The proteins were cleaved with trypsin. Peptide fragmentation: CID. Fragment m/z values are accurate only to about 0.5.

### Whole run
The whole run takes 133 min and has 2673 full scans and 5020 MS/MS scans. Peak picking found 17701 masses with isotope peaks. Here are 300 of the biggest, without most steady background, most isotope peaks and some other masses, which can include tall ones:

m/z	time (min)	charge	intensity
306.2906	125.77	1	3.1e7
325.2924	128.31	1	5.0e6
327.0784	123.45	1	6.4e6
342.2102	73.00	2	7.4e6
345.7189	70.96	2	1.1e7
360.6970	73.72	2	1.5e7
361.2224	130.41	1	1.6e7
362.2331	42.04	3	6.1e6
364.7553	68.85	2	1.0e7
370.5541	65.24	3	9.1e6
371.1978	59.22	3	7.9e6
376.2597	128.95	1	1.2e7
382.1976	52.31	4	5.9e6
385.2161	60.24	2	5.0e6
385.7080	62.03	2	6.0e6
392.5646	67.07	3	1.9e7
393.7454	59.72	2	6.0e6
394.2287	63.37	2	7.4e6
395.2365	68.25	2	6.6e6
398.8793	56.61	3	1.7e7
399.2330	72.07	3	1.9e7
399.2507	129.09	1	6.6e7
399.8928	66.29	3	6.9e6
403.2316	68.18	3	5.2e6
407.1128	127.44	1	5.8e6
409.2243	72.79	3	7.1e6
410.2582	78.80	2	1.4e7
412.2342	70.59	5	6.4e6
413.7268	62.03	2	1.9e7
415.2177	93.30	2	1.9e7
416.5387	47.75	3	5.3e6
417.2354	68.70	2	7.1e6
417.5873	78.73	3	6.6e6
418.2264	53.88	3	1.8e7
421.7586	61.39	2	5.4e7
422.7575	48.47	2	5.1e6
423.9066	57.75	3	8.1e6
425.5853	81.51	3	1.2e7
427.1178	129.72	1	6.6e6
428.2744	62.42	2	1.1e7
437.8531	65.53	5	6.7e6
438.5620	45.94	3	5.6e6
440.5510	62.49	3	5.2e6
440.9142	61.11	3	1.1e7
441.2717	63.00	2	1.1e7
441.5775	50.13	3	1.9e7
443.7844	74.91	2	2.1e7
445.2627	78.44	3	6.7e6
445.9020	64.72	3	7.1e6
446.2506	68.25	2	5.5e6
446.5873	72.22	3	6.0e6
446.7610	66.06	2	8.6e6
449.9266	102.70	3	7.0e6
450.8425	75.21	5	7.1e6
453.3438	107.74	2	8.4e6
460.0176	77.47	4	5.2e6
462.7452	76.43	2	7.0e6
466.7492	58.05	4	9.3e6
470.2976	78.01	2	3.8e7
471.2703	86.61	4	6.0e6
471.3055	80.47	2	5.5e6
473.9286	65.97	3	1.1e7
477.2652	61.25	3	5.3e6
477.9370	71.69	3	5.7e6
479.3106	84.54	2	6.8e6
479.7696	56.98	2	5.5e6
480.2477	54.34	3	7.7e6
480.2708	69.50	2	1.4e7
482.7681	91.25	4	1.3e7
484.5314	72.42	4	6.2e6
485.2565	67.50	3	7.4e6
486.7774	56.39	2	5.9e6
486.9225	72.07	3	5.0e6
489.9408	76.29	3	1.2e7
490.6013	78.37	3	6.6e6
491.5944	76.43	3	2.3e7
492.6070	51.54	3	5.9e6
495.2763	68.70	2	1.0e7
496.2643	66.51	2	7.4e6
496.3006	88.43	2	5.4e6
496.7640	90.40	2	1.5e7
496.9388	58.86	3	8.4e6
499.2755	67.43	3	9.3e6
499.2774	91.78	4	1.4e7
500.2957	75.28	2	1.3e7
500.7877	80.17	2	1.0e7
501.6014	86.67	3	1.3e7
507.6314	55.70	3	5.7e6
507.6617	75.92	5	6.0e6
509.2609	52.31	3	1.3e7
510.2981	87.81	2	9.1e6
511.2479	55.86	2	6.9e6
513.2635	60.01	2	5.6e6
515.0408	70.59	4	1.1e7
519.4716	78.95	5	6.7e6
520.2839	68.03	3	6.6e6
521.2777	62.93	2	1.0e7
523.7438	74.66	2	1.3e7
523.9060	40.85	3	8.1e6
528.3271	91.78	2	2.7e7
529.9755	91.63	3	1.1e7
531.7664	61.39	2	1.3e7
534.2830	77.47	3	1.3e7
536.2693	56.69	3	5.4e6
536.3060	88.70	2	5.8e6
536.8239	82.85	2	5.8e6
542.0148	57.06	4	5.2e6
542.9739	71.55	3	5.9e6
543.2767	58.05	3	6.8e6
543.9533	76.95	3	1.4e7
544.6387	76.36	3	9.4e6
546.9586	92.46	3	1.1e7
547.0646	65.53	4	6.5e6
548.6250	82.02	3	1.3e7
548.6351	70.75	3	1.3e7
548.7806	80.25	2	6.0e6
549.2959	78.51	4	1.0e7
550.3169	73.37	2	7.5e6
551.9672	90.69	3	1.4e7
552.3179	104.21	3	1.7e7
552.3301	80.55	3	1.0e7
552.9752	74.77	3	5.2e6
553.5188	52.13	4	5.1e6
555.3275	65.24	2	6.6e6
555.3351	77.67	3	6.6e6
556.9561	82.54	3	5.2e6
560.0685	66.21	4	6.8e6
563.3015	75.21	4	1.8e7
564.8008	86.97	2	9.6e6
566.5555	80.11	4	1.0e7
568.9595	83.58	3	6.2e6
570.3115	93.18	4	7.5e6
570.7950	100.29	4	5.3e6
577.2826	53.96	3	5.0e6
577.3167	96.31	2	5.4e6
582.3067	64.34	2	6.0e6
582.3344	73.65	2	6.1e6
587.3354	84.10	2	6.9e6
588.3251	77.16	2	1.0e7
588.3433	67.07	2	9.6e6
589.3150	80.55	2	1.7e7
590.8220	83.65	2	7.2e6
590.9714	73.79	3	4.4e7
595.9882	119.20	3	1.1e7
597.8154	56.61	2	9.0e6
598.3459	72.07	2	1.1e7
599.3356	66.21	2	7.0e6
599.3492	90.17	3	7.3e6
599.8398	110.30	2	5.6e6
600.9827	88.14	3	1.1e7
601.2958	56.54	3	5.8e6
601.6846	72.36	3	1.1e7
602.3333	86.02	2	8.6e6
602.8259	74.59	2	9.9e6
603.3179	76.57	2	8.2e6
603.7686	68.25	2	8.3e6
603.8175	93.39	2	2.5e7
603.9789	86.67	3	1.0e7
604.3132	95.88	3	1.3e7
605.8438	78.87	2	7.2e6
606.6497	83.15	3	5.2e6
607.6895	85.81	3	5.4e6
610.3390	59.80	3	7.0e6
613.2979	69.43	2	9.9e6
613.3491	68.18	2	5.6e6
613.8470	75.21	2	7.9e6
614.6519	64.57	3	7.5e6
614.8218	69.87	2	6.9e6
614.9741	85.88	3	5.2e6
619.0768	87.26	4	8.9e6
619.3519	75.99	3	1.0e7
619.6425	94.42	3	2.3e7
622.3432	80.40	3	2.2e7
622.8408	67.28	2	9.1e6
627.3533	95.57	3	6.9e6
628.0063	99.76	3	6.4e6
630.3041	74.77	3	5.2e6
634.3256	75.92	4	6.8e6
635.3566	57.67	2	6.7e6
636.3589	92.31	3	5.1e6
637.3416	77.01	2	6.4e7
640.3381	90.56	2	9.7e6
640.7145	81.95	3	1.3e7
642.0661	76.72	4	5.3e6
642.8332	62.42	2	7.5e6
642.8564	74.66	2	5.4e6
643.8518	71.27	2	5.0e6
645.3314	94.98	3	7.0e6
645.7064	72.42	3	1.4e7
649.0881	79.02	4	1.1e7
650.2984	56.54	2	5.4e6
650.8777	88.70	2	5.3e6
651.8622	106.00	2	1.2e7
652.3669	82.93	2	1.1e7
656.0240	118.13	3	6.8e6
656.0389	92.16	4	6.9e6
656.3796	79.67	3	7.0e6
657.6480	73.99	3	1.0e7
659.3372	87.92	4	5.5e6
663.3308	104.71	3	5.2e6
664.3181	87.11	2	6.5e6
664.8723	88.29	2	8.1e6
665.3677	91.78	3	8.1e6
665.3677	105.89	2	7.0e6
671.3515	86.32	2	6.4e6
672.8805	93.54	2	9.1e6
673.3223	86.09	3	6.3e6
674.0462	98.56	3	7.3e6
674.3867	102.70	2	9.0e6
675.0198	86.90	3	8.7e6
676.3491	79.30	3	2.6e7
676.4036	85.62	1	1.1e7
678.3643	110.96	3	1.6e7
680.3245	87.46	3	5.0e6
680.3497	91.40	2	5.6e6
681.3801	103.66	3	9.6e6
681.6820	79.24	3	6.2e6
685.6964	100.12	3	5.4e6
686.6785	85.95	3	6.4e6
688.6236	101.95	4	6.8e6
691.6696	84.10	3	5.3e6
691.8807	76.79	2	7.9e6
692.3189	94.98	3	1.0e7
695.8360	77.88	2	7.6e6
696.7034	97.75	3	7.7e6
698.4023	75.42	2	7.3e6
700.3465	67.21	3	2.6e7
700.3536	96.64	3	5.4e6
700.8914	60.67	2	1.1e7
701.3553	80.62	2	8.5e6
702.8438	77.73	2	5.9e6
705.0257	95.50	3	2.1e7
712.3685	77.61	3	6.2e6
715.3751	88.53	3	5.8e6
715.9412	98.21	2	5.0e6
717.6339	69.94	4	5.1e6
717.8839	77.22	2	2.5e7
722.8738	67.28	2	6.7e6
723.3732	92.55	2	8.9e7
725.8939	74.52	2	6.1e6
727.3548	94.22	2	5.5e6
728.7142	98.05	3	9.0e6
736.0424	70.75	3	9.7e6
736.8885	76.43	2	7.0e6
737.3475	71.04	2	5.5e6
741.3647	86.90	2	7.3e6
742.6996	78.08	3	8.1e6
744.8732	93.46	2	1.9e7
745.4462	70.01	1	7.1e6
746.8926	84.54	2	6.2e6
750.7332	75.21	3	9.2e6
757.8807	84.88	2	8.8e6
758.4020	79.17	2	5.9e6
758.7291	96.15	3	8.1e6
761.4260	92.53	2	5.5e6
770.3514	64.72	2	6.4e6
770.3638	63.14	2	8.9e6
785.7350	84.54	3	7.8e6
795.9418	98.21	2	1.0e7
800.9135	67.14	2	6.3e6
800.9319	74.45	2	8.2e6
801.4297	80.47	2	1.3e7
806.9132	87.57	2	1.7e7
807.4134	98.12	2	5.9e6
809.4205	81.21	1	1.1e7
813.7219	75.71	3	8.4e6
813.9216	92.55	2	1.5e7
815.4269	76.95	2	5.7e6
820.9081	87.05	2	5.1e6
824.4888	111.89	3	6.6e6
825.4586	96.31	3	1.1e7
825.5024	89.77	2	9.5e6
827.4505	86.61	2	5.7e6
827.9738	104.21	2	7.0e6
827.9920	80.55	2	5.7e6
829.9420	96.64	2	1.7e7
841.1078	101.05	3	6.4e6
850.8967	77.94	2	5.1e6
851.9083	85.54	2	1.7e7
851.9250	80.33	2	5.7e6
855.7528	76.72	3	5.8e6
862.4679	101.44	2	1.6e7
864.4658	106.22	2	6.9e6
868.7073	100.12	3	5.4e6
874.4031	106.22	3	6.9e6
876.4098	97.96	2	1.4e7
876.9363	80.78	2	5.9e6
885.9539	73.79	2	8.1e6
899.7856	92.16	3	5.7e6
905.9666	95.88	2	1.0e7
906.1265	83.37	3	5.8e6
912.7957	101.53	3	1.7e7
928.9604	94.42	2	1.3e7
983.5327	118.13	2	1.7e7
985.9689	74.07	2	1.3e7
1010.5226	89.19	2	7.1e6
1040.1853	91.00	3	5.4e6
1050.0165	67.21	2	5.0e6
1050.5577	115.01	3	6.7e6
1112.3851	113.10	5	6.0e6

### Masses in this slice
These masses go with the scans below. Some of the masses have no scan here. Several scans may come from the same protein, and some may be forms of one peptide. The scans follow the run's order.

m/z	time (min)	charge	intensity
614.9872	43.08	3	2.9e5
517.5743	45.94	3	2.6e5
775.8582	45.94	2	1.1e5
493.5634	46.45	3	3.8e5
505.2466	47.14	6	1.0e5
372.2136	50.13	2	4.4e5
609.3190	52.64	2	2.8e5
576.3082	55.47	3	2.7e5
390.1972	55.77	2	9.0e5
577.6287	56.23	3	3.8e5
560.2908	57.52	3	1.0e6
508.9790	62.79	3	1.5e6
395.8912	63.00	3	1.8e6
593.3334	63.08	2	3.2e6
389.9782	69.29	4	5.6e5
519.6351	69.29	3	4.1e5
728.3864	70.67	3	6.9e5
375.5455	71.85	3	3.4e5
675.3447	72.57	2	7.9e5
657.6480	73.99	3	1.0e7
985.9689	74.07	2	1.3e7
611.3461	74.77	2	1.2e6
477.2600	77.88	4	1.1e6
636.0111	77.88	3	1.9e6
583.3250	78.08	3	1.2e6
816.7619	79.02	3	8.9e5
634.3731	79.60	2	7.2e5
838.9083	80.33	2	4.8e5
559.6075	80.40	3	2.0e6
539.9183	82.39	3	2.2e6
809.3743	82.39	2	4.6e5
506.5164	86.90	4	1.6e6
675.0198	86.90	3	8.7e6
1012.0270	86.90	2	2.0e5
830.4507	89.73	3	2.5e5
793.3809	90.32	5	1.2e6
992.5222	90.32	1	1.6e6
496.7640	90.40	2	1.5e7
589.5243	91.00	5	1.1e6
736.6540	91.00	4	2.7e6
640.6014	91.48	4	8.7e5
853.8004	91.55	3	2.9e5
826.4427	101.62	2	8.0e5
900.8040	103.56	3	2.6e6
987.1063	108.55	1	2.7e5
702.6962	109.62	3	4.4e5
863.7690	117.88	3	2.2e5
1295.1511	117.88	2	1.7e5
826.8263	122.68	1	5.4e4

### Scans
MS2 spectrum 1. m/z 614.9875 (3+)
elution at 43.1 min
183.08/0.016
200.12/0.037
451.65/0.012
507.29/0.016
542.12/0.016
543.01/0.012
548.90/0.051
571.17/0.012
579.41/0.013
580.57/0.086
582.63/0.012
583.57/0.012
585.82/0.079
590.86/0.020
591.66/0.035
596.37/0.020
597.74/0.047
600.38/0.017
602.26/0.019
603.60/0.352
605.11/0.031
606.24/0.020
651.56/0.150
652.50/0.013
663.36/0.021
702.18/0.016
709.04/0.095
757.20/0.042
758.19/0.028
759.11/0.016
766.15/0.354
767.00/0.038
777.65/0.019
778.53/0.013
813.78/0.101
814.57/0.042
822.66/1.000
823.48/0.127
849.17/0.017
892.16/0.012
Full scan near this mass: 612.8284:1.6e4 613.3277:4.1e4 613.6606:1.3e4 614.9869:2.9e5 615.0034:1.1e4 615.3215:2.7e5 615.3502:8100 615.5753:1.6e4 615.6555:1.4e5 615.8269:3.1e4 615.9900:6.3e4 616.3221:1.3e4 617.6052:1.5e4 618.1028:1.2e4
Putative peptide: AQLNDAAPRKDNAPAYK
Est. probability: 99%
Other candidates: none close
Fragment assignments:
* 200.12 = b2
* 548.90 = y15+++
* 580.57 = y10++
* 590.86 = b11++
* 591.66 = y16+++
* 596.37 = b6-NH3
* 651.56 = y12++
* 663.36 = y6
* 709.04 = y13++
* 766.15 = y14++
* 813.78 = y15-H2O++ or y15-NH3++
* 822.66 = y15++

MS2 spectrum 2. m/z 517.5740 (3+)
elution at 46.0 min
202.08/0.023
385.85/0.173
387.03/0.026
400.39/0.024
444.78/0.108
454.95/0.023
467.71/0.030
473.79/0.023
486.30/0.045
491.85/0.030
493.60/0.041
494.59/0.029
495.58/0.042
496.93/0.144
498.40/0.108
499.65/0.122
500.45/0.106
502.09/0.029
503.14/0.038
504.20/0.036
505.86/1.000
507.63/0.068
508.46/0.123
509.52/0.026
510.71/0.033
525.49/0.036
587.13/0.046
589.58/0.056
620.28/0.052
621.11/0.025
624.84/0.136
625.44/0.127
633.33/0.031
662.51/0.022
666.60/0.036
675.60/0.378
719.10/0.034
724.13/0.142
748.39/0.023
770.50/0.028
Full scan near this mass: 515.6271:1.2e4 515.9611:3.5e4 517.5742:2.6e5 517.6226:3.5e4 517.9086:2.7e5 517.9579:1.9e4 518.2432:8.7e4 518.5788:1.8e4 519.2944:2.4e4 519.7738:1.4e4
Putative peptide: NSTAQFEHEATTSK
Est. probability: 99%
Other candidates: none close
Fragment assignments:
* 202.08 = b2
* 502.09 = b5
* 525.49 = y9++
* 624.84 = y11++
* 675.60 = y12++
* 719.10 = y13++

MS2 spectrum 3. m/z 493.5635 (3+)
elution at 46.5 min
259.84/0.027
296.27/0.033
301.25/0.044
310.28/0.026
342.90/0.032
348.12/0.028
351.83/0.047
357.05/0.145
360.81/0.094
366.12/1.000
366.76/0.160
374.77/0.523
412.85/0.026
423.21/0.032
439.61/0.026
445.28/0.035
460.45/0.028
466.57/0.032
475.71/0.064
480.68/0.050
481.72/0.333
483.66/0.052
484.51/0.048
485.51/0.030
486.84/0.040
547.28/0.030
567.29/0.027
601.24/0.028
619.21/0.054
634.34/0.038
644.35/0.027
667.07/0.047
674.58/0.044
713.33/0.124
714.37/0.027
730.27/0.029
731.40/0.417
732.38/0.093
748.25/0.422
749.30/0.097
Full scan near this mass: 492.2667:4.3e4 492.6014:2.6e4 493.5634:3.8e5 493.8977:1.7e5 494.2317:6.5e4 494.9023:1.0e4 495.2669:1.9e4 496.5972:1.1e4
Putative peptide: SGHSSYEPSTGLEK
Est. probability: 90%
Other candidates: none close
Fragment assignments:
* 357.05 = y7-H2O++
* 366.12 = y7++
* 374.77 = b7++
* 423.21 = b8++
* 547.28 = y5
* 601.24 = b6-H2O
* 619.21 = b6
* 634.34 = y6
* 713.33 = y7-H2O
* 714.37 = y7-H2O isotope
* 731.40 = y7
* 732.38 = y7 isotope
* 748.25 = b7
* 749.30 = b7 isotope

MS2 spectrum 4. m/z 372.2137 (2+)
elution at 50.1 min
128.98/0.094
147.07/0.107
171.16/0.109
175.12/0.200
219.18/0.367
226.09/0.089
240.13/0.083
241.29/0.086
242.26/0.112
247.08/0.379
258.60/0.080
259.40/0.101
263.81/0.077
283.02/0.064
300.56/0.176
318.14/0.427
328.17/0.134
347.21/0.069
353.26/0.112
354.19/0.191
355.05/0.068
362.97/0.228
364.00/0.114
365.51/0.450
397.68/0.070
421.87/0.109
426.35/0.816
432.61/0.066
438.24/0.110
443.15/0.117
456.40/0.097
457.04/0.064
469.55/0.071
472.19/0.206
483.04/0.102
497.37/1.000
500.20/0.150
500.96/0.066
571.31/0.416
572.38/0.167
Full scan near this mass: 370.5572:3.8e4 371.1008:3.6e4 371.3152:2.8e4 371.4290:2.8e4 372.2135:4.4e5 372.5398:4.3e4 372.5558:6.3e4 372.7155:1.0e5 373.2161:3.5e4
Putative peptide: VFAPGPR
Est. probability: 90%
Other candidates: none close
Fragment assignments:
* 175.12 = y1
* 219.18 = a2
* 247.08 = b2
* 318.14 = b3
* 426.35 = y4
* 472.19 = b5
* 497.37 = y5

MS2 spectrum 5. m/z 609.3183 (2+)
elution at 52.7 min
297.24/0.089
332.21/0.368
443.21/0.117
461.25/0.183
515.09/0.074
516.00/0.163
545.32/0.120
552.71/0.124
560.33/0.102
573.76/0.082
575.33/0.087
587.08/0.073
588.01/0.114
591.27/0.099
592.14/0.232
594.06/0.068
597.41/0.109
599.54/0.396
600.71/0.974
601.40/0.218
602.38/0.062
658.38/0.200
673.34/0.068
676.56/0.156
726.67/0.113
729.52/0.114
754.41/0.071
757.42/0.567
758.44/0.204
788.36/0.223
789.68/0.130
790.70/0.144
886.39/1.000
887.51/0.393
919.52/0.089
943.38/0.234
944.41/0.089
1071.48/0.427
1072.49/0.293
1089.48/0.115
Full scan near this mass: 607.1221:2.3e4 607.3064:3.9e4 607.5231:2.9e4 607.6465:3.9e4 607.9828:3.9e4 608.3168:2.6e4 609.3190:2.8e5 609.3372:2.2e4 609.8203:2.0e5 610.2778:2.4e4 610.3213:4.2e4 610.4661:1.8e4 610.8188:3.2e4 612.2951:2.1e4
Putative peptide: AGMRELVEGQK
Est. probability: 50%
Other candidates: AGMREIVEGQK (prob. 50%)
Leucine and isoleucine cannot be told apart here.
Fragment assignments, assuming the first:
* 332.21 = y3
* 443.21 = y4-H2O
* 461.25 = y4
* 545.32 = b5
* 560.33 = y5
* 573.76 = y10++
* 600.71 = prec-H2O++
* 658.38 = b6
* 673.34 = y6
* 757.42 = b7
* 758.44 = b7 isotope
* 886.39 = b8
* 887.51 = b8 isotope
* 943.38 = b9
* 944.41 = b9 isotope
* 1071.48 = b10
* 1072.49 = b10 isotope
* 1089.48 = y9

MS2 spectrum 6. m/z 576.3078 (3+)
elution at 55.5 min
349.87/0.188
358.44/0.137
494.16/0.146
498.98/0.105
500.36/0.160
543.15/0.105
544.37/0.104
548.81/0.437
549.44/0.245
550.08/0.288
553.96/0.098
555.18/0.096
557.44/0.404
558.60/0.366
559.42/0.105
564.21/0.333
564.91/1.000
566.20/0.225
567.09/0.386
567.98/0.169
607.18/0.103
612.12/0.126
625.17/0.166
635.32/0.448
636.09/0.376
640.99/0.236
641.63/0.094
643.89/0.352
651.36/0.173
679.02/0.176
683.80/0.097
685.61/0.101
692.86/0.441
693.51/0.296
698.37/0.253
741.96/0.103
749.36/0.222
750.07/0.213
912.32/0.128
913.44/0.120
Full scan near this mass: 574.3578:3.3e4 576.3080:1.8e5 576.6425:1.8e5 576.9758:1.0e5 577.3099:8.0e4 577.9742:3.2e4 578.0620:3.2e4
Putative peptide: QTIDGDTAQVGPGIAKR
Est. probability: 99%
Other candidates: none close
Fragment assignments:
* 349.87 = y7++
* 498.98 = y10++
* 549.44 = y11++
* 607.18 = y12++
* 635.32 = y13++
* 692.86 = y14++
* 698.37 = y7
* 749.36 = y15++

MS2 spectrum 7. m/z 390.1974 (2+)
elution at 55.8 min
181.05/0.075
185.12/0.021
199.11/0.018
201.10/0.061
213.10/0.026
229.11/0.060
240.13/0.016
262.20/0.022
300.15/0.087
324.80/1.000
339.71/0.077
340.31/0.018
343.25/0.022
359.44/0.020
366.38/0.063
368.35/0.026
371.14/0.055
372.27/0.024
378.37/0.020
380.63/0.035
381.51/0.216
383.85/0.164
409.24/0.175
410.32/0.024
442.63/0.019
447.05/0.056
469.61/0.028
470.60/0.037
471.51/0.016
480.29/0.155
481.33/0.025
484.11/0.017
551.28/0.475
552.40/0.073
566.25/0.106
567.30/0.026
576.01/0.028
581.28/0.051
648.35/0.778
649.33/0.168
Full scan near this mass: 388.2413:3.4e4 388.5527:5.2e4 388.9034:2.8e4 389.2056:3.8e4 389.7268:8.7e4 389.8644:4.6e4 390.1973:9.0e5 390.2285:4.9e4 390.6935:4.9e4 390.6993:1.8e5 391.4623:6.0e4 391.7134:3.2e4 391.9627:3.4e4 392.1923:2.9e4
Putative peptide: MPAAFSR
Est. probability: 99%
Other candidates: none close
Fragment assignments:
* 201.10 = a2
* 229.11 = b2
* 262.20 = y2
* 300.15 = b3
* 324.80 = y6++
* 371.14 = b4
* 381.51 = prec-H2O++
* 409.24 = y3
* 410.32 = y3 isotope
* 480.29 = y4
* 481.33 = y4 isotope
* 551.28 = y5
* 552.40 = y5 isotope
* 648.35 = y6
* 649.33 = y6 isotope

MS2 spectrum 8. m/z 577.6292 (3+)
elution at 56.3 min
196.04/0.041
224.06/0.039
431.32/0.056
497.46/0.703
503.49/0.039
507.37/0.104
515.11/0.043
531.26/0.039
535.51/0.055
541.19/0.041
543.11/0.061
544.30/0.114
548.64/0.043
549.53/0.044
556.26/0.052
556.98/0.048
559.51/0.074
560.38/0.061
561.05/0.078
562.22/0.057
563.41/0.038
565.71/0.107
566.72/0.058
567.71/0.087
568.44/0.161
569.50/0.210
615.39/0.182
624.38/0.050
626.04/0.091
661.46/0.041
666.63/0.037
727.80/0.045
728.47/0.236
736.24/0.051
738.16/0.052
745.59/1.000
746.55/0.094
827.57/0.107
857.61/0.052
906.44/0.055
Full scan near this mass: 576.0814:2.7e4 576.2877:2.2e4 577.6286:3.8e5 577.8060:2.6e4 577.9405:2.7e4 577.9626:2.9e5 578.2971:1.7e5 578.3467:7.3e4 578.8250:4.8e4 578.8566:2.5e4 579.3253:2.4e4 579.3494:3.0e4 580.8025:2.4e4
Putative peptide: QLPAADTSTQAGKWEK
Est. probability: 90%
Other candidates: none close
Fragment assignments:
* 224.06 = b2-H2O
* 497.46 = y14+++
* 507.37 = b10++
* 568.44 = y10++
* 626.04 = y11++
* 661.46 = y12++
* 728.47 = b14++
* 745.59 = y14++

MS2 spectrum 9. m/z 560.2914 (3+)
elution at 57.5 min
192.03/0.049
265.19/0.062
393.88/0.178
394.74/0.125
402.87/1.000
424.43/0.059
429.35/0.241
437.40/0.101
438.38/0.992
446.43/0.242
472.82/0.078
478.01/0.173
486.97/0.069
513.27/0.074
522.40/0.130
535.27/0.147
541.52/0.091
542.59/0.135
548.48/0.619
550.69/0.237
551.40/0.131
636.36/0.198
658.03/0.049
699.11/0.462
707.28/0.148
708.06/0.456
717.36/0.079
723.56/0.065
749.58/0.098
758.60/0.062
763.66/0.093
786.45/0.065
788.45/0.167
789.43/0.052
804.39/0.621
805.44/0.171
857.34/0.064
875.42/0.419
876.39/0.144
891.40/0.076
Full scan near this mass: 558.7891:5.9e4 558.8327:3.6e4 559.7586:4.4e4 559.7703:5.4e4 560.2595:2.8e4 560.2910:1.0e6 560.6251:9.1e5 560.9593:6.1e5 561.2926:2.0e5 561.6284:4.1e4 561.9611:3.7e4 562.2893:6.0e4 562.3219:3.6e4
Putative peptide: YTGRPAAASPATGLMSK
Est. probability: 99%
Other candidates: none close
Fragment assignments:
* 265.19 = b2
* 393.88 = y8-H2O++
* 402.87 = y8++
* 429.35 = b9-H2O++
* 437.40 = y9-H2O++
* 438.38 = b9++
* 446.43 = y9++
* 472.82 = y10-H2O++
* 486.97 = b10++
* 513.27 = b11-H2O++
* 522.40 = b11++
* 535.27 = y5
* 636.36 = y6
* 658.03 = b14++
* 707.28 = y7
* 708.06 = y15++
* 717.36 = b7
* 723.56 = b15++
* 749.58 = y16-H2O++
* 786.45 = y8-H2O
* 788.45 = b8
* 789.43 = b8 isotope
* 804.39 = y8
* 805.44 = y8 isotope
* 857.34 = b9-H2O
* 875.42 = b9
* 876.39 = b9 isotope
* 891.40 = y9

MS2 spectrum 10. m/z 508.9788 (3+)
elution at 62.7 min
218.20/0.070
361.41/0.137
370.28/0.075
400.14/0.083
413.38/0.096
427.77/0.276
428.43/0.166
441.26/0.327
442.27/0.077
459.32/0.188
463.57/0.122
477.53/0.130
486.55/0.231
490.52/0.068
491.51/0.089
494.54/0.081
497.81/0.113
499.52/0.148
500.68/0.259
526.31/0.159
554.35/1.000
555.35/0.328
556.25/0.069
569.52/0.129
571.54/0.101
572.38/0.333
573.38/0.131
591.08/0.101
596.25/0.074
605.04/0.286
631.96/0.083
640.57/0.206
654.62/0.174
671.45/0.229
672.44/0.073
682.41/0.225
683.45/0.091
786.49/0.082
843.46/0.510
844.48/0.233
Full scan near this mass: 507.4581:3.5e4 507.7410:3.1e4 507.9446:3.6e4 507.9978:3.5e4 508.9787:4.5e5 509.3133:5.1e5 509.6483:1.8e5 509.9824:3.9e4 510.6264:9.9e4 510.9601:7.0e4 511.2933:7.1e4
Putative peptide: RGQVLKGDVIAAVAK
Est. probability: 99%
Other candidates: none close
Fragment assignments:
* 218.20 = y2
* 361.41 = b7-H2O++
* 427.77 = b8++
* 441.26 = b4
* 459.32 = y5
* 477.53 = b9++ or y10-H2O++
* 486.55 = y10++
* 526.31 = a5
* 554.35 = b5
* 555.35 = b5 isotope
* 569.52 = b11++
* 572.38 = y6
* 573.38 = y6 isotope
* 605.04 = b12++
* 654.62 = b13++
* 671.45 = y7
* 672.44 = y7 isotope
* 682.41 = b6
* 683.45 = b6 isotope
* 786.49 = y8
* 843.46 = y9
* 844.48 = y9 isotope

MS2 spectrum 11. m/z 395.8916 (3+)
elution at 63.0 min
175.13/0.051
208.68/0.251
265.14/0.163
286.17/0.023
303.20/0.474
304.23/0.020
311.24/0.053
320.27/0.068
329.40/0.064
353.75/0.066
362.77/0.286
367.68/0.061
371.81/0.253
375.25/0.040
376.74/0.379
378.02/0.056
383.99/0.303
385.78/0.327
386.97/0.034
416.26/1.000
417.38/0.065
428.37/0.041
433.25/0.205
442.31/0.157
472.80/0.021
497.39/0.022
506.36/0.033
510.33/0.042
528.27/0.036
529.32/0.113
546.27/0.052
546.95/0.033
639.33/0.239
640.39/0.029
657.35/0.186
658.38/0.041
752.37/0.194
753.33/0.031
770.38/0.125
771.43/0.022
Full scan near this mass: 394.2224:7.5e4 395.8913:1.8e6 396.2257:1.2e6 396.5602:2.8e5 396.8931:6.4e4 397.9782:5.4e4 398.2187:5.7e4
Putative peptide: ERLEEIIQR
Est. probability: 99%
Other candidates: none close
Fragment assignments:
* 175.13 = y1
* 208.68 = y3++
* 265.14 = y4++ or b4++
* 303.20 = y2
* 329.40 = b5++
* 376.74 = b6-H2O++
* 385.78 = b6++
* 416.26 = y3
* 417.38 = y3 isotope
* 433.25 = b7-H2O++
* 442.31 = b7++
* 506.36 = b8++
* 510.33 = b4-H2O
* 528.27 = b4
* 529.32 = y4
* 639.33 = b5-H2O
* 657.35 = b5
* 752.37 = b6-H2O
* 770.38 = b6
* 771.43 = b6 isotope

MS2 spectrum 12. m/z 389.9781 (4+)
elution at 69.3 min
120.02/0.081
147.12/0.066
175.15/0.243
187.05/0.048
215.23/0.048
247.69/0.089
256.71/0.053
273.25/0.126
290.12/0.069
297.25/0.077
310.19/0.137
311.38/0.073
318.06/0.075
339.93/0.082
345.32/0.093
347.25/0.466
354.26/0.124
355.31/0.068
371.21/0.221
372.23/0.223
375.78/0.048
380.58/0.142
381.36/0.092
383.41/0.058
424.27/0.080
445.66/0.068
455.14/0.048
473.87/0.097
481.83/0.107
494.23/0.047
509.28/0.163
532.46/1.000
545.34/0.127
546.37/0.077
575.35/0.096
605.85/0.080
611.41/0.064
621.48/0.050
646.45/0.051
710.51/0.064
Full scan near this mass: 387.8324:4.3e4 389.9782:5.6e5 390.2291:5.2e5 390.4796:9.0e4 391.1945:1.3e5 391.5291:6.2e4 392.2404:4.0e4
Putative peptide: GGLKIAAVKAPGFGDR
Est. probability: 99%
Other candidates: none close
Fragment assignments:
* 120.02 = imm F
* 175.15 = y1
* 247.69 = y4++
* 290.12 = y2
* 339.93 = y10+++
* 347.25 = y3
* 424.27 = y8++
* 473.87 = y9++
* 481.83 = y14+++
* 494.23 = y4
* 509.28 = y10++
* 532.46 = b12++
* 605.85 = b13++
* 611.41 = b7
* 710.51 = b8

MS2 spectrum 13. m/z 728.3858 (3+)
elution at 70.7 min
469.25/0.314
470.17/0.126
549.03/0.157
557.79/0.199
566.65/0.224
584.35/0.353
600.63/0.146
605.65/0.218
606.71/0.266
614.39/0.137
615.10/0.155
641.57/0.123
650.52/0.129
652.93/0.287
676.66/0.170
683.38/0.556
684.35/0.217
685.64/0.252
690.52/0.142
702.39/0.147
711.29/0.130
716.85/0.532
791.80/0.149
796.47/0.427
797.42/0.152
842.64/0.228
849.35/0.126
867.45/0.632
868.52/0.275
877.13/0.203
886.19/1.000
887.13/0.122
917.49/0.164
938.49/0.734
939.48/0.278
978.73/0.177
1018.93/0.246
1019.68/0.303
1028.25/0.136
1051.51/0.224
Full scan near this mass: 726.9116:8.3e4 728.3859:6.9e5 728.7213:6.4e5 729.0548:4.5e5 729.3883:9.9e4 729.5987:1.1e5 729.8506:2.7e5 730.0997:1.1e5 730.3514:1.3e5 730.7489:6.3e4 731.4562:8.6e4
Putative peptide: GGIGKSTTSQNTLAALVDHGQK
Est. probability: 99%
Other candidates: none close
Fragment assignments:
* 469.25 = y4
* 470.17 = y4 isotope
* 557.79 = b12-H2O++
* 584.35 = y5
* 614.39 = b13-H2O++
* 683.38 = y6
* 702.39 = b8
* 796.47 = y7
* 797.42 = y7 isotope
* 842.64 = y16++
* 867.45 = y8
* 868.52 = y8 isotope
* 877.13 = y17-H2O++
* 886.19 = y17++
* 917.49 = b10
* 938.49 = y9
* 939.48 = y9 isotope
* 978.73 = y19++
* 1018.93 = b21++
* 1051.51 = y10

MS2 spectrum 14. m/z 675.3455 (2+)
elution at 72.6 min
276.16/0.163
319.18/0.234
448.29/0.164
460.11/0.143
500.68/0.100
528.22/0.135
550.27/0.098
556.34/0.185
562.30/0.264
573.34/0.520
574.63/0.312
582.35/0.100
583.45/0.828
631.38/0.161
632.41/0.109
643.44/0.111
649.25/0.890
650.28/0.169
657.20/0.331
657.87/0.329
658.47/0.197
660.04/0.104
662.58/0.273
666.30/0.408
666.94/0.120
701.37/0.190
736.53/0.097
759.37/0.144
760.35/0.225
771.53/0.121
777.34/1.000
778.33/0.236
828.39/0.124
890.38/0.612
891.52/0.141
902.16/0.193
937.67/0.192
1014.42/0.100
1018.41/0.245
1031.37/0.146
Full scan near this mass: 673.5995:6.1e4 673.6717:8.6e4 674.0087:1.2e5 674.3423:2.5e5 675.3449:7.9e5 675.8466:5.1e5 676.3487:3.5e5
Putative peptide: ALFQIQSNEGSR
Est. probability: 99%
Other candidates: none close
Fragment assignments:
* 319.18 = y3
* 448.29 = y4
* 460.11 = b4
* 556.34 = b5-NH3
* 562.30 = y5
* 573.34 = b5
* 583.45 = y10++
* 649.25 = y6
* 650.28 = y6 isotope
* 666.30 = prec-H2O++
* 701.37 = b6
* 777.34 = y7
* 778.33 = y7 isotope
* 890.38 = y8
* 891.52 = y8 isotope
* 1014.42 = b9-NH3
* 1018.41 = y9
* 1031.37 = b9

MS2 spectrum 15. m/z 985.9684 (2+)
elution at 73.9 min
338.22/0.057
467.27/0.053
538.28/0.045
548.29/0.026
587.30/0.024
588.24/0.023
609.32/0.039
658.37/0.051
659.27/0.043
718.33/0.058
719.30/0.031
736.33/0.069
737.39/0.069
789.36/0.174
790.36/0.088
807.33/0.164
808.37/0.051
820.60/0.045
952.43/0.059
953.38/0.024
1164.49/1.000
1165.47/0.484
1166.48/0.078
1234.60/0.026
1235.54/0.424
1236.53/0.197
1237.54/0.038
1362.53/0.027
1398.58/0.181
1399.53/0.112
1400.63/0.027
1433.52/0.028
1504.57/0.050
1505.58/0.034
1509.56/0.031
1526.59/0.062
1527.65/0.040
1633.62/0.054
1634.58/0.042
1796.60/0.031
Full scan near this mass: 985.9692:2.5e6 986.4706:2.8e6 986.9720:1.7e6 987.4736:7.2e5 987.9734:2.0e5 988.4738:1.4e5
Putative peptide: MTVIQYAPDSQQAAEYR
Est. probability: 99%
Other candidates: none close
Fragment assignments:
* 338.22 = y2
* 467.27 = y3
* 538.28 = y4
* 609.32 = y5
* 718.33 = b6-H2O
* 736.33 = b6
* 789.36 = b7-H2O
* 807.33 = b7
* 808.37 = b7 isotope
* 820.60 = y14++
* 952.43 = y8
* 953.38 = y8 isotope
* 1164.49 = y10
* 1165.47 = y10 isotope
* 1234.60 = b11
* 1235.54 = y11
* 1236.53 = y11 isotope
* 1362.53 = b12
* 1398.58 = y12
* 1399.53 = y12 isotope
* 1433.52 = b13
* 1504.57 = b14
* 1505.58 = b14 isotope
* 1509.56 = y13-NH3
* 1526.59 = y13
* 1527.65 = y13 isotope
* 1633.62 = b15
* 1634.58 = b15 isotope
* 1796.60 = b16

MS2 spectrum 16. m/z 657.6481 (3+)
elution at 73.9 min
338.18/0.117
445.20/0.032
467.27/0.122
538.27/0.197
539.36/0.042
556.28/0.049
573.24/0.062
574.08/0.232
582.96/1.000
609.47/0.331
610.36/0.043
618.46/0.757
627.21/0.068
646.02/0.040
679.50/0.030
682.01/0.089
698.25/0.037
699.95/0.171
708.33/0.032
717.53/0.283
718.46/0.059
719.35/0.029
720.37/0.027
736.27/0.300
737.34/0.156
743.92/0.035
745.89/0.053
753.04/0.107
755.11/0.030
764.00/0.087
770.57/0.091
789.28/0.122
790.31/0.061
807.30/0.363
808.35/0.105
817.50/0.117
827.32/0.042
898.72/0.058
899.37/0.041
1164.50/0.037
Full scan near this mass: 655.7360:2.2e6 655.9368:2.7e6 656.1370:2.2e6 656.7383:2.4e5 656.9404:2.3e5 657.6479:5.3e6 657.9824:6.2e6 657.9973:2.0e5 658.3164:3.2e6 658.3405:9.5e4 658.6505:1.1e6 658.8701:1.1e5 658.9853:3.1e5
Same neutral mass as scan 15, in a different charge state and at about the same time. Recurring here: scan 15's b6, b7, y2, y3, y4, y5 and y10.
Putative peptide: MTVIQYAPDSQQAAEYR
Est. probability: 99%
Other candidates: none close
Fragment assignments:
* 338.18 = y2
* 445.20 = b4
* 467.27 = y3
* 538.27 = y4
* 539.36 = y4 isotope
* 556.28 = b5-NH3
* 573.24 = b5
* 582.96 = y10++
* 609.47 = y5
* 610.36 = y5 isotope
* 618.46 = y11++
* 682.01 = b12++
* 699.95 = y12++
* 717.53 = b13++
* 736.27 = b6
* 743.92 = b14-H2O++
* 753.04 = b14++
* 764.00 = y13++
* 789.28 = b7-H2O
* 807.30 = b7
* 808.35 = b7 isotope
* 817.50 = b15++
* 1164.50 = y10

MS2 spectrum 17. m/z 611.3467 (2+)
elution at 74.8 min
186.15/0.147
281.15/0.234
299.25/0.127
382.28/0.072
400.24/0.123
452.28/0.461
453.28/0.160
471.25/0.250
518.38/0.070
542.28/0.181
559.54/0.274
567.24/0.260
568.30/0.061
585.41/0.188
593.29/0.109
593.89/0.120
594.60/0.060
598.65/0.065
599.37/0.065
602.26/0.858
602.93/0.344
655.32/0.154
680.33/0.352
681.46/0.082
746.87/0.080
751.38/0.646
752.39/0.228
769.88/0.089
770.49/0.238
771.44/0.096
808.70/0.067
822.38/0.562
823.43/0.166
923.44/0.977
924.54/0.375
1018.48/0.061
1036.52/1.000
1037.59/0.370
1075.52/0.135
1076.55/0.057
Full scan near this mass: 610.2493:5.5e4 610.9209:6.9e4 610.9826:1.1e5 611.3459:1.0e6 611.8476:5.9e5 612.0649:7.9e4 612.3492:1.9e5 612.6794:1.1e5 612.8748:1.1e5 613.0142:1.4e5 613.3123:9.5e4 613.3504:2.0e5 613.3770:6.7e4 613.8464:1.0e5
Putative peptide: GKLTAALDSFAK
Est. probability: 99%
Other candidates: none close
Fragment assignments:
* 186.15 = b2
* 281.15 = b3-H2O
* 299.25 = b3
* 382.28 = b4-H2O
* 400.24 = b4
* 452.28 = y4
* 471.25 = b5
* 542.28 = b6
* 567.24 = y5
* 568.30 = y5 isotope
* 602.26 = prec-H2O++
* 655.32 = b7
* 680.33 = y6
* 681.46 = y6 isotope
* 751.38 = y7
* 770.49 = b8
* 771.44 = b8 isotope
* 822.38 = y8
* 823.43 = y8 isotope
* 923.44 = y9
* 924.54 = y9 isotope
* 1018.48 = y10-H2O
* 1036.52 = y10
* 1037.59 = y10 isotope
* 1075.52 = b11
* 1076.55 = b11 isotope

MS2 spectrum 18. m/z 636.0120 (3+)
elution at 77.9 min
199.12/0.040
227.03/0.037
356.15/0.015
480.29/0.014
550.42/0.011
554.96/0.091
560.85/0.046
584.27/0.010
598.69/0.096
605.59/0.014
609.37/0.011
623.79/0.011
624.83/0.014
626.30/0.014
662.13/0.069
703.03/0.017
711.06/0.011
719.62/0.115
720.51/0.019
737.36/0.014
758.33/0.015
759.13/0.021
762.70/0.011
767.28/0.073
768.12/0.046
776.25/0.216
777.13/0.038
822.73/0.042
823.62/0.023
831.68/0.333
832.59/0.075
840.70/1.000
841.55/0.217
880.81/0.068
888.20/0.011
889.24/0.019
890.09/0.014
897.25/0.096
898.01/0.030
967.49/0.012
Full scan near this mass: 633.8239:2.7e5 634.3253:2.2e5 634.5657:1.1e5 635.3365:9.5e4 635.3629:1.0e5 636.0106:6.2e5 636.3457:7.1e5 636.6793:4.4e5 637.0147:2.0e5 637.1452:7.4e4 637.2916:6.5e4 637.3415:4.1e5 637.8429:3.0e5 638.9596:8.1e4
Putative peptide: IIEIDLNKTEKEAFDK
Est. probability: 99%
Other candidates: none close
Fragment assignments:
* 199.12 = a2
* 227.03 = b2
* 554.96 = y14-H2O+++ or y14-NH3+++
* 560.85 = y14+++
* 598.69 = y15+++
* 662.13 = y11++
* 719.62 = y12++
* 776.25 = y13++
* 831.68 = y14-H2O++
* 840.70 = y14++
* 880.81 = b15++
* 897.25 = y15++
* 967.49 = y8

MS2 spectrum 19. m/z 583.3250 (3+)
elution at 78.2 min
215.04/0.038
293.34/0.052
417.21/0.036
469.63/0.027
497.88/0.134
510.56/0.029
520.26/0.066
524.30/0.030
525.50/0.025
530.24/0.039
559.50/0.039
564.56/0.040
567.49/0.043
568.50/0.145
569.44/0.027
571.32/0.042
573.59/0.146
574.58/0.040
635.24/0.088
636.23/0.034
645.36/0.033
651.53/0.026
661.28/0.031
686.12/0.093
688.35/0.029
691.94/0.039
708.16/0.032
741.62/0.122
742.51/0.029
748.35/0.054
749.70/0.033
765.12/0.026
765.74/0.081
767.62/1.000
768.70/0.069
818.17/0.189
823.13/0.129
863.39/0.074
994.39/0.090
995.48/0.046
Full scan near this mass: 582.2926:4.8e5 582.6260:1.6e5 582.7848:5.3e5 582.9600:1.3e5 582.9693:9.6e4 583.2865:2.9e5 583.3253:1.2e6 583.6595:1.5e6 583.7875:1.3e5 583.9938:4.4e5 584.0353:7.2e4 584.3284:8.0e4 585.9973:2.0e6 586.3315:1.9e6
Putative peptide: ITYGDGTVKEVPLLSR
Est. probability: 90%
Other candidates: none close
Fragment assignments:
* 215.04 = b2
* 293.34 = y5++
* 417.21 = b4-H2O
* 568.50 = y5-NH3
* 569.44 = y5-NH3 isotope
* 571.32 = y10++
* 573.59 = b11-H2O++
* 686.12 = y13++
* 708.16 = b7
* 767.62 = y14++
* 818.17 = y15++

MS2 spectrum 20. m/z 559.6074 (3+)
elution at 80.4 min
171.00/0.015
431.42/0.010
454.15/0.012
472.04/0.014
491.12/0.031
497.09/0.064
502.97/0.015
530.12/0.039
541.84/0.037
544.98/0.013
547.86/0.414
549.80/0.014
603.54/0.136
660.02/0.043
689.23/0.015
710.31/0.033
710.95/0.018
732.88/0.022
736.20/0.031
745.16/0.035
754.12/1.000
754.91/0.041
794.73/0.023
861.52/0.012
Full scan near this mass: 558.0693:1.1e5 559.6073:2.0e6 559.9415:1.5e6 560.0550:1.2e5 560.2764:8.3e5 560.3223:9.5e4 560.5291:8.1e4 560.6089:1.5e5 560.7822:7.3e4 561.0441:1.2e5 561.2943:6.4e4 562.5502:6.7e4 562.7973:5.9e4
Putative peptide: AVSTLAEMAGESAFHR
Est. probability: 90%
Other candidates: none close
Fragment assignments:
* 171.00 = b2
* 530.12 = y4
* 603.54 = y11++
* 660.02 = y12++
* 710.31 = y13++
* 754.12 = y14++

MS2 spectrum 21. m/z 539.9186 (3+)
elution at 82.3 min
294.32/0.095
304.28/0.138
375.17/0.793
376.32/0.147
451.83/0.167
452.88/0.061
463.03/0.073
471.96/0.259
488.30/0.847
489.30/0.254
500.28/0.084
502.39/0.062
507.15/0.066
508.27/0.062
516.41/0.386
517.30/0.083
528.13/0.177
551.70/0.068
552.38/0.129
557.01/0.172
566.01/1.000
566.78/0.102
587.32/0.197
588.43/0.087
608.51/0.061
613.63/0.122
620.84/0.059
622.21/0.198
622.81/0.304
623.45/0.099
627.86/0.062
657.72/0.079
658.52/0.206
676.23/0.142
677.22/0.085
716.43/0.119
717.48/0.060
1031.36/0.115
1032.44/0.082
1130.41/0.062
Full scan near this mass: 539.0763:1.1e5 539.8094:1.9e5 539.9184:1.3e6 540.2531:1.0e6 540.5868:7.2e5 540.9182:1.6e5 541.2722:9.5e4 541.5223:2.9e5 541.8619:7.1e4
Putative peptide: EMHFMPEEVIAER
Est. probability: 99%
Other candidates: none close
Fragment assignments:
* 294.32 = y5++
* 304.28 = y2
* 375.17 = y3
* 376.32 = y3 isotope
* 451.83 = b7++
* 471.96 = y8++
* 488.30 = y4
* 489.30 = y4 isotope
* 507.15 = b8-H2O++
* 516.41 = b8++
* 566.01 = b9++
* 587.32 = y5
* 588.43 = y5 isotope
* 622.21 = b10++
* 657.72 = b11++
* 676.23 = b5
* 716.43 = y6
* 717.48 = y6 isotope
* 1031.36 = b8
* 1032.44 = b8 isotope
* 1130.41 = b9

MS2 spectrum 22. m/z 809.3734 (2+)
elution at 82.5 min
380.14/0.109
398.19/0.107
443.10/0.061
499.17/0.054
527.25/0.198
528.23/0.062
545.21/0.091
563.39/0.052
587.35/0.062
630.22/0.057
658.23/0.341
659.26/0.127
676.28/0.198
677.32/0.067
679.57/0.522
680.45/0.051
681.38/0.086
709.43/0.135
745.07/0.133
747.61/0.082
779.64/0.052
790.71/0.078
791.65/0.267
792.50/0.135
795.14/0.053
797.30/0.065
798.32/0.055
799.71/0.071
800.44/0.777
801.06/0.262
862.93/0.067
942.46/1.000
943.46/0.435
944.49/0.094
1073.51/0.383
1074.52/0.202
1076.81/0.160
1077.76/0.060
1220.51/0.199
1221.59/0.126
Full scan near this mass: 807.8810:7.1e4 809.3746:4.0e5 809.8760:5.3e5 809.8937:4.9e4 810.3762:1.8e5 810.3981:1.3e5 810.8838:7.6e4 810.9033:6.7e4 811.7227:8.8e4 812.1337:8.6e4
Putative peptide: EMHFMPEEVIAER
Est. probability: 99%
Other candidates: none close
Fragment assignments:
* 380.14 = b3-H2O
* 398.19 = b3
* 527.25 = b4-H2O
* 528.23 = b4-H2O isotope
* 545.21 = b4
* 587.35 = y5
* 658.23 = b5-H2O
* 659.26 = b5-H2O isotope
* 676.28 = b5
* 677.32 = b5 isotope
* 679.57 = y11++
* 745.07 = y12++
* 800.44 = prec-H2O++
* 942.46 = y8
* 943.46 = y8 isotope
* 1073.51 = y9
* 1074.52 = y9 isotope
* 1220.51 = y10
* 1221.59 = y10 isotope

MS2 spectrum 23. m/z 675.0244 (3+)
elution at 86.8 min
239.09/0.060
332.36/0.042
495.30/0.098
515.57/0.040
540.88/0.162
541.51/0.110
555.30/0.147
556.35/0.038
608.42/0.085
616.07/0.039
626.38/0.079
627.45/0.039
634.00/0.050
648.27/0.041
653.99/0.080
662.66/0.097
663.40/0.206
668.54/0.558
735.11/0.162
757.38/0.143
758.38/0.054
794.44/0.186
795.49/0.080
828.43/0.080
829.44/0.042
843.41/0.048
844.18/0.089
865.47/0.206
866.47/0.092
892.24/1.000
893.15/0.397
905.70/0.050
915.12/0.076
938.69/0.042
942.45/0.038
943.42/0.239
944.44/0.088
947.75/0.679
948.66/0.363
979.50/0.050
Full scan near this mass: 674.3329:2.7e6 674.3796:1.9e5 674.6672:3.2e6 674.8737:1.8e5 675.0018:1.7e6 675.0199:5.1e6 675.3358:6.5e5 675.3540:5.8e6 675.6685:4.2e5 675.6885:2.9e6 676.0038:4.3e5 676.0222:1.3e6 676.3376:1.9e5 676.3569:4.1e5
Putative peptide: GRLIDAMADSQAWLYGKK
Est. probability: 90%
Other candidates: none close
Fragment assignments:
* 332.36 = y3
* 495.30 = y4
* 540.88 = y9++
* 555.30 = b5
* 556.35 = b5 isotope
* 608.42 = y5
* 626.38 = b6
* 627.45 = b6 isotope
* 634.00 = y11++
* 735.11 = y13++
* 757.38 = b7
* 758.38 = b7 isotope
* 794.44 = y6
* 795.49 = y6 isotope
* 828.43 = b8
* 829.44 = b8 isotope
* 865.47 = y7
* 866.47 = y7 isotope
* 905.70 = y16++
* 943.42 = b9
* 944.44 = b9 isotope

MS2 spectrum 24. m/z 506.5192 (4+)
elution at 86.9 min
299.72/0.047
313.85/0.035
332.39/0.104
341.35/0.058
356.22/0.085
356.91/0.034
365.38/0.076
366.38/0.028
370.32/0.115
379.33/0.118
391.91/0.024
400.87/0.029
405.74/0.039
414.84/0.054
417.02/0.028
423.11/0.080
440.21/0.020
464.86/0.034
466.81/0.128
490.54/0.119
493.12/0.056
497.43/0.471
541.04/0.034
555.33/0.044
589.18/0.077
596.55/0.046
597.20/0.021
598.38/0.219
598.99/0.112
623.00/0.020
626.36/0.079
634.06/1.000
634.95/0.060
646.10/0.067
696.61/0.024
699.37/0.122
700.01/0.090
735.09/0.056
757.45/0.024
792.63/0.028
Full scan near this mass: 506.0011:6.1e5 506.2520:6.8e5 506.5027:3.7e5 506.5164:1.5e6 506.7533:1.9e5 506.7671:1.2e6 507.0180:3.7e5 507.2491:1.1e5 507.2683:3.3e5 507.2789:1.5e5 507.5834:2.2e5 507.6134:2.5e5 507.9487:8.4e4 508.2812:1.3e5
Same neutral mass as scan 23, at another charge and at about the same time. The peaks in common include scan 23's b5, b6, b7, y3, y9++, y11++ and y13++.
Putative peptide: GRLIDAMADSQAWLYGKK
Est. probability: 90%
Other candidates: none close
Fragment assignments:
* 332.39 = y3
* 379.33 = b7++
* 440.21 = b4
* 466.81 = y12+++
* 490.54 = y13+++
* 497.43 = y8++
* 541.04 = y9++
* 555.33 = b5
* 598.38 = y10++ or a6
* 626.36 = b6
* 634.06 = y11++
* 699.37 = y12++ or b13-H2O++
* 735.09 = y13++
* 757.45 = b7

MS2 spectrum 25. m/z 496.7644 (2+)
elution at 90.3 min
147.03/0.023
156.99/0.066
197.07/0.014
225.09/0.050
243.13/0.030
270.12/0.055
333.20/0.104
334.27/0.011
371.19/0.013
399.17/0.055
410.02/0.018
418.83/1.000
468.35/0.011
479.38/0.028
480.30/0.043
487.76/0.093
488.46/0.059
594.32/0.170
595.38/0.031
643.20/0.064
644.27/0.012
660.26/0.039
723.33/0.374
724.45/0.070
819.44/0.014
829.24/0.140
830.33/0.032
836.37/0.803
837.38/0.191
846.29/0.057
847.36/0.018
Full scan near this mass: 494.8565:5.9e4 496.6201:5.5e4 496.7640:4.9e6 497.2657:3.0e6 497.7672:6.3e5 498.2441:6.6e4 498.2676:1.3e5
Putative peptide: GVLENFWK
Est. probability: 99%
Other candidates: none close
Fragment assignments:
* 147.03 = y1
* 156.99 = b2
* 270.12 = b3
* 333.20 = y2
* 399.17 = b4
* 418.83 = y6++
* 480.30 = y3
* 487.76 = prec-H2O++
* 594.32 = y4
* 595.38 = y4 isotope
* 643.20 = b6-NH3
* 644.27 = b6-NH3 isotope
* 660.26 = b6
* 723.33 = y5
* 724.45 = y5 isotope
* 829.24 = b7-NH3
* 830.33 = b7-NH3 isotope
* 836.37 = y6
* 837.38 = y6 isotope
* 846.29 = b7
* 847.36 = b7 isotope

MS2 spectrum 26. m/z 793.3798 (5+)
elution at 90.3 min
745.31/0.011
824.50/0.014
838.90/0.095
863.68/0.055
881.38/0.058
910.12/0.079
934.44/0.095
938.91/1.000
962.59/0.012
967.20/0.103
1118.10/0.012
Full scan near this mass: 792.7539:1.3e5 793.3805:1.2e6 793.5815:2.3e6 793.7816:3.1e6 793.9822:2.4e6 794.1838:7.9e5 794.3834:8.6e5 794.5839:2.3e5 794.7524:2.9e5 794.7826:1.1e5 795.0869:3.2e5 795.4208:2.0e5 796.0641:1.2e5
Putative peptide: VLDDAVGIDHGFMTTIHSYTGDQPTLDTMHKDLYR
Est. probability: 60%
Other candidates: other (prob. 40%)
Fragment assignments:
* 881.38 = b9-NH3

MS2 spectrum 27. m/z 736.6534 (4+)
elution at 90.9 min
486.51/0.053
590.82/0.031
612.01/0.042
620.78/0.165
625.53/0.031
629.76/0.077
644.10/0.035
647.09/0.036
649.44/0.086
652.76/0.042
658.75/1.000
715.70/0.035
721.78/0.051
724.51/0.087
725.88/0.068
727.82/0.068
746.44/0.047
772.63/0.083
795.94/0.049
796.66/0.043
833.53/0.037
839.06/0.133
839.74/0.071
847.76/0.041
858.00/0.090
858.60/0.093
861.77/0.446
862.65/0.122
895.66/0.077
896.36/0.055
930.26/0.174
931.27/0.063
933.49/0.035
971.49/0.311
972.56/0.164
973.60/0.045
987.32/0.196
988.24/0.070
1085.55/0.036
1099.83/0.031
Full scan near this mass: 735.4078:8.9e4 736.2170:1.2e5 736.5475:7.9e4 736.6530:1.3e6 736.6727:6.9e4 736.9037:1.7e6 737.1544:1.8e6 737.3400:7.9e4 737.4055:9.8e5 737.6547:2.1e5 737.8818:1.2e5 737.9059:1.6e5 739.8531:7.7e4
Putative peptide: SQVDIRPIRDVTPLMHNPQPFEILK
Est. probability: 99%
Other candidates: none close
Fragment assignments:
* 590.82 = b10++
* 649.44 = y5
* 658.75 = b17+++
* 746.44 = y6
* 795.94 = b14++
* 839.06 = y21+++
* 858.00 = b22+++
* 861.77 = b15++
* 930.26 = b16++
* 971.49 = y8
* 972.56 = y8 isotope
* 987.32 = b17++
* 1085.55 = y9

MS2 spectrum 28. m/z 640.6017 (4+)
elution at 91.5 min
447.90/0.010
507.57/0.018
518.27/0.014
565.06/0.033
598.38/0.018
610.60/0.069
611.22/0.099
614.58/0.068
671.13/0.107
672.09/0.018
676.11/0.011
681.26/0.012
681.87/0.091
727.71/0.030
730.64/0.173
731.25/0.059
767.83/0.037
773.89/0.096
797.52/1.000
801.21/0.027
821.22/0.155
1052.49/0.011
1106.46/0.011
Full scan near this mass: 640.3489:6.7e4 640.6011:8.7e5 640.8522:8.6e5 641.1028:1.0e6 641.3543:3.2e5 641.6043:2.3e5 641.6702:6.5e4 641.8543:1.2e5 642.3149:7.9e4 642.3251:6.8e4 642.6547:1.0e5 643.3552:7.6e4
Putative peptide: VAAEFPDTKFIIVDSVVDKPNVR
Est. probability: 90%
Other candidates: none close
Fragment assignments:
* 518.27 = b5
* 565.06 = y10++
* 610.60 = b11++
* 614.58 = y11++
* 671.13 = y12++
* 681.87 = y18+++
* 727.71 = y13++
* 730.64 = y19+++
* 773.89 = b14++
* 797.52 = y21+++
* 801.21 = y14++
* 821.22 = y22+++

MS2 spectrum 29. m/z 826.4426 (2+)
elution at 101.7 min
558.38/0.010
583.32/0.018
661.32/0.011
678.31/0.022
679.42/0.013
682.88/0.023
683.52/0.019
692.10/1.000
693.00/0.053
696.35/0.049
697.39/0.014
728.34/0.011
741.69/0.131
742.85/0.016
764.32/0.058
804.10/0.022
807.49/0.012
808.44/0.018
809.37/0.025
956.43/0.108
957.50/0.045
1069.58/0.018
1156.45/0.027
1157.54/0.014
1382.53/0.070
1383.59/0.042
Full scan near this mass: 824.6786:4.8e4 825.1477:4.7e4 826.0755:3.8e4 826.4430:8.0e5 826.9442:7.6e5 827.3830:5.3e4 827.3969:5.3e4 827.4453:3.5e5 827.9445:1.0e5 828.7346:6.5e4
Putative peptide: AVVPESIMPSYAFLK
Est. probability: 90%
Other candidates: none close
Fragment assignments:
* 678.31 = b7-H2O
* 679.42 = b7-H2O isotope
* 682.88 = y12-H2O++
* 692.10 = y12++
* 696.35 = b7
* 697.39 = b7 isotope
* 728.34 = y6
* 741.69 = y13++
* 809.37 = b8-H2O
* 956.43 = y8
* 957.50 = y8 isotope
* 1382.53 = y12
* 1383.59 = y12 isotope

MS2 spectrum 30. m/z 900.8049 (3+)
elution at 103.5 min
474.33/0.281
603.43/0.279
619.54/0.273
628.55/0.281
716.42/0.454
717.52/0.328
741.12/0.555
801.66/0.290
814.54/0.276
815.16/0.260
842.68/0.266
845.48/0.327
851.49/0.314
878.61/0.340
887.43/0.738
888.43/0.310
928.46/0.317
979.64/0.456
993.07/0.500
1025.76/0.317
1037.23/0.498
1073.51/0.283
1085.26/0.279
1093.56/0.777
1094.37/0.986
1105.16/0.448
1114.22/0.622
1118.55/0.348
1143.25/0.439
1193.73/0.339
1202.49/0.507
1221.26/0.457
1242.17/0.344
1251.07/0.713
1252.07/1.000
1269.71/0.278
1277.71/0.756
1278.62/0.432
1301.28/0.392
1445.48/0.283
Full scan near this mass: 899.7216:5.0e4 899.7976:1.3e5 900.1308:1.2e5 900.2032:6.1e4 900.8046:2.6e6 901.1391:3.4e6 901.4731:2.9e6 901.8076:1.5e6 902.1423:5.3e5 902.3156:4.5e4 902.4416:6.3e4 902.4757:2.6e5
Putative peptide: AQDTVLDLAATRGSVEDLELEDVLK
Est. probability: 99%
Other candidates: none close
Fragment assignments:
* 474.33 = y4
* 603.43 = y5
* 619.54 = b12-H2O++
* 628.55 = b12++
* 716.42 = y6
* 801.66 = y14++
* 814.54 = b16++
* 845.48 = y7
* 887.43 = y16++
* 928.46 = b18++
* 979.64 = y18++
* 993.07 = b19++
* 1037.23 = y19++
* 1073.51 = y9
* 1093.56 = y20++
* 1114.22 = b21++
* 1143.25 = y21++
* 1193.73 = y22++
* 1202.49 = y10
* 1221.26 = b23++
* 1251.07 = y23++
* 1277.71 = b24++
* 1445.48 = y13

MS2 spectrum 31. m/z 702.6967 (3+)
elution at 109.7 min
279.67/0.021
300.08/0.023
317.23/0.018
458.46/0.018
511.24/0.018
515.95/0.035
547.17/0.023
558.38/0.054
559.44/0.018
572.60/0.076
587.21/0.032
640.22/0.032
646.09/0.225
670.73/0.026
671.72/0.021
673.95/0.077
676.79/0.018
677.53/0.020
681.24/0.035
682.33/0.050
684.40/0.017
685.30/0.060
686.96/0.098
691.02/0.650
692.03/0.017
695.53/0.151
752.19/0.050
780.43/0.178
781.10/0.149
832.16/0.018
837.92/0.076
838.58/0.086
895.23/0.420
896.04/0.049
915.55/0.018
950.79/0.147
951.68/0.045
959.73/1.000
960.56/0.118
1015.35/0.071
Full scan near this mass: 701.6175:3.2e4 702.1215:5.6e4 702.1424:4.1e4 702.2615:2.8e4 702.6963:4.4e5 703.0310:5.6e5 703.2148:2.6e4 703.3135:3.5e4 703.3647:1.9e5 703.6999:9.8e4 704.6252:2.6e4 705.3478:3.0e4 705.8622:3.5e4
Putative peptide: STENDGIVFLDEIDKIAAR
Est. probability: 99%
Other candidates: none close
Fragment assignments:
* 279.67 = y5++
* 317.23 = y3
* 515.95 = y9++
* 547.17 = b5
* 558.38 = y5
* 559.44 = y5 isotope
* 572.60 = y10++
* 640.22 = y17+++
* 646.09 = y11++
* 673.95 = y18+++
* 695.53 = y12++
* 752.19 = y13++
* 780.43 = y14++
* 837.92 = y15++
* 895.23 = y16++
* 915.55 = y8
* 950.79 = y17-H2O++
* 959.73 = y17++

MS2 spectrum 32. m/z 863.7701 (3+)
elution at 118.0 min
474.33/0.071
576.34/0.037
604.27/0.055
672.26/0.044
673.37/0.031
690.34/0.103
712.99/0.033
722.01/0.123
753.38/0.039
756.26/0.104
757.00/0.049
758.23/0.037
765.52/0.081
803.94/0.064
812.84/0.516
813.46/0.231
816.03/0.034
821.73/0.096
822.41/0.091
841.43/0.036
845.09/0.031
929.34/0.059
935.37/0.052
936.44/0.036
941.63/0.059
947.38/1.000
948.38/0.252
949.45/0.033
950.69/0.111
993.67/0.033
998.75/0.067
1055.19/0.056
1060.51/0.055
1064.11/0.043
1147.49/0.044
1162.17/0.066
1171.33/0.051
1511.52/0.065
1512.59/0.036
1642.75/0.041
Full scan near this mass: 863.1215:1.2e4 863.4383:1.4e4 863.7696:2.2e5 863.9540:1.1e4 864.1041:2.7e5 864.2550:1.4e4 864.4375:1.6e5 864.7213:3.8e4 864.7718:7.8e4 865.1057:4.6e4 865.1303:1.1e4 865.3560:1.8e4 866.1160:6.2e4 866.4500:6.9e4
Putative peptide: TFDVLNPATGELLASLPDMGAAETR
Est. probability: 90%
Other candidates: none close
Fragment assignments:
* 474.33 = y9++
* 576.34 = b5
* 604.27 = y6
* 672.26 = b6-H2O
* 690.34 = b6
* 712.99 = b14-H2O++
* 722.01 = b14++
* 756.26 = b15-H2O++
* 765.52 = b15++
* 812.84 = b16-H2O++
* 816.03 = y16++
* 821.73 = b16++
* 841.43 = b8-NH3
* 929.34 = y9-H2O
* 947.38 = y9
* 948.38 = y9 isotope
* 950.69 = y19++
* 993.67 = b19++
* 1055.19 = y21-H2O++
* 1060.51 = y10
* 1064.11 = y21++
* 1147.49 = y11
* 1162.17 = y23-H2O++
* 1171.33 = y23++
* 1642.75 = b16

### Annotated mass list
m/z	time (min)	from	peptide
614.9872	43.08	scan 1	AQLNDAAPRKDNAPAYK
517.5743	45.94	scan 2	NSTAQFEHEATTSK
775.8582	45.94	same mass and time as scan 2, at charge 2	NSTAQFEHEATTSK
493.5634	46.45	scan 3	SGHSSYEPSTGLEK
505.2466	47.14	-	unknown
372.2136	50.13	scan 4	VFAPGPR
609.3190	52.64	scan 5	AGMRELVEGQK (I or L uncertain)
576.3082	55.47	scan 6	QTIDGDTAQVGPGIAKR
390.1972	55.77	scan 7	MPAAFSR
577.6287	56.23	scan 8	QLPAADTSTQAGKWEK
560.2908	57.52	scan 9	YTGRPAAASPATGLMSK
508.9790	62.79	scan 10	RGQVLKGDVIAAVAK
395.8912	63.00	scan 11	ERLEEIIQR
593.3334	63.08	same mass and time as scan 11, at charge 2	ERLEEIIQR
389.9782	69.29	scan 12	GGLKIAAVKAPGFGDR
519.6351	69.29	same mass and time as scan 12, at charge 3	GGLKIAAVKAPGFGDR
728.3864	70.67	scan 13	GGIGKSTTSQNTLAALVDHGQK
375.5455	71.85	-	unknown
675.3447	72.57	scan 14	ALFQIQSNEGSR
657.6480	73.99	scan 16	MTVIQYAPDSQQAAEYR
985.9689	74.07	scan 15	MTVIQYAPDSQQAAEYR
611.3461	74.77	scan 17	GKLTAALDSFAK
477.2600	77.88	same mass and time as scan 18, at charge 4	IIEIDLNKTEKEAFDK
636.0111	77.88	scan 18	IIEIDLNKTEKEAFDK
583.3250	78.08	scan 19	ITYGDGTVKEVPLLSR
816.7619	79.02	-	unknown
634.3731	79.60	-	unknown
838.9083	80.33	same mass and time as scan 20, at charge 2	AVSTLAEMAGESAFHR
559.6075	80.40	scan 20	AVSTLAEMAGESAFHR
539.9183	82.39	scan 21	EMHFMPEEVIAER
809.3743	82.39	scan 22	EMHFMPEEVIAER
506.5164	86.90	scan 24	GRLIDAMADSQAWLYGKK
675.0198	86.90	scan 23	GRLIDAMADSQAWLYGKK
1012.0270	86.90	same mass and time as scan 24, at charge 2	GRLIDAMADSQAWLYGKK
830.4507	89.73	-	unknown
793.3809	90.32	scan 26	VLDDAVGIDHGFMTTIHSYTGDQPTLDTMHKDLYR (uncertain)
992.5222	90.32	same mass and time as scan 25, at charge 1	GVLENFWK
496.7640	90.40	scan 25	GVLENFWK
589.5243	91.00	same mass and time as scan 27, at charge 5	SQVDIRPIRDVTPLMHNPQPFEILK
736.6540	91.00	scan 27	SQVDIRPIRDVTPLMHNPQPFEILK
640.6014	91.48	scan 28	VAAEFPDTKFIIVDSVVDKPNVR
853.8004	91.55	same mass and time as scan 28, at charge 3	VAAEFPDTKFIIVDSVVDKPNVR
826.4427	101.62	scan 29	AVVPESIMPSYAFLK
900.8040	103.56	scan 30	AQDTVLDLAATRGSVEDLELEDVLK
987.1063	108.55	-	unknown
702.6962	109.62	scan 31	STENDGIVFLDEIDKIAAR
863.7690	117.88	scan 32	TFDVLNPATGELLASLPDMGAAETR
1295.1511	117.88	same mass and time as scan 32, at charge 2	TFDVLNPATGELLASLPDMGAAETR
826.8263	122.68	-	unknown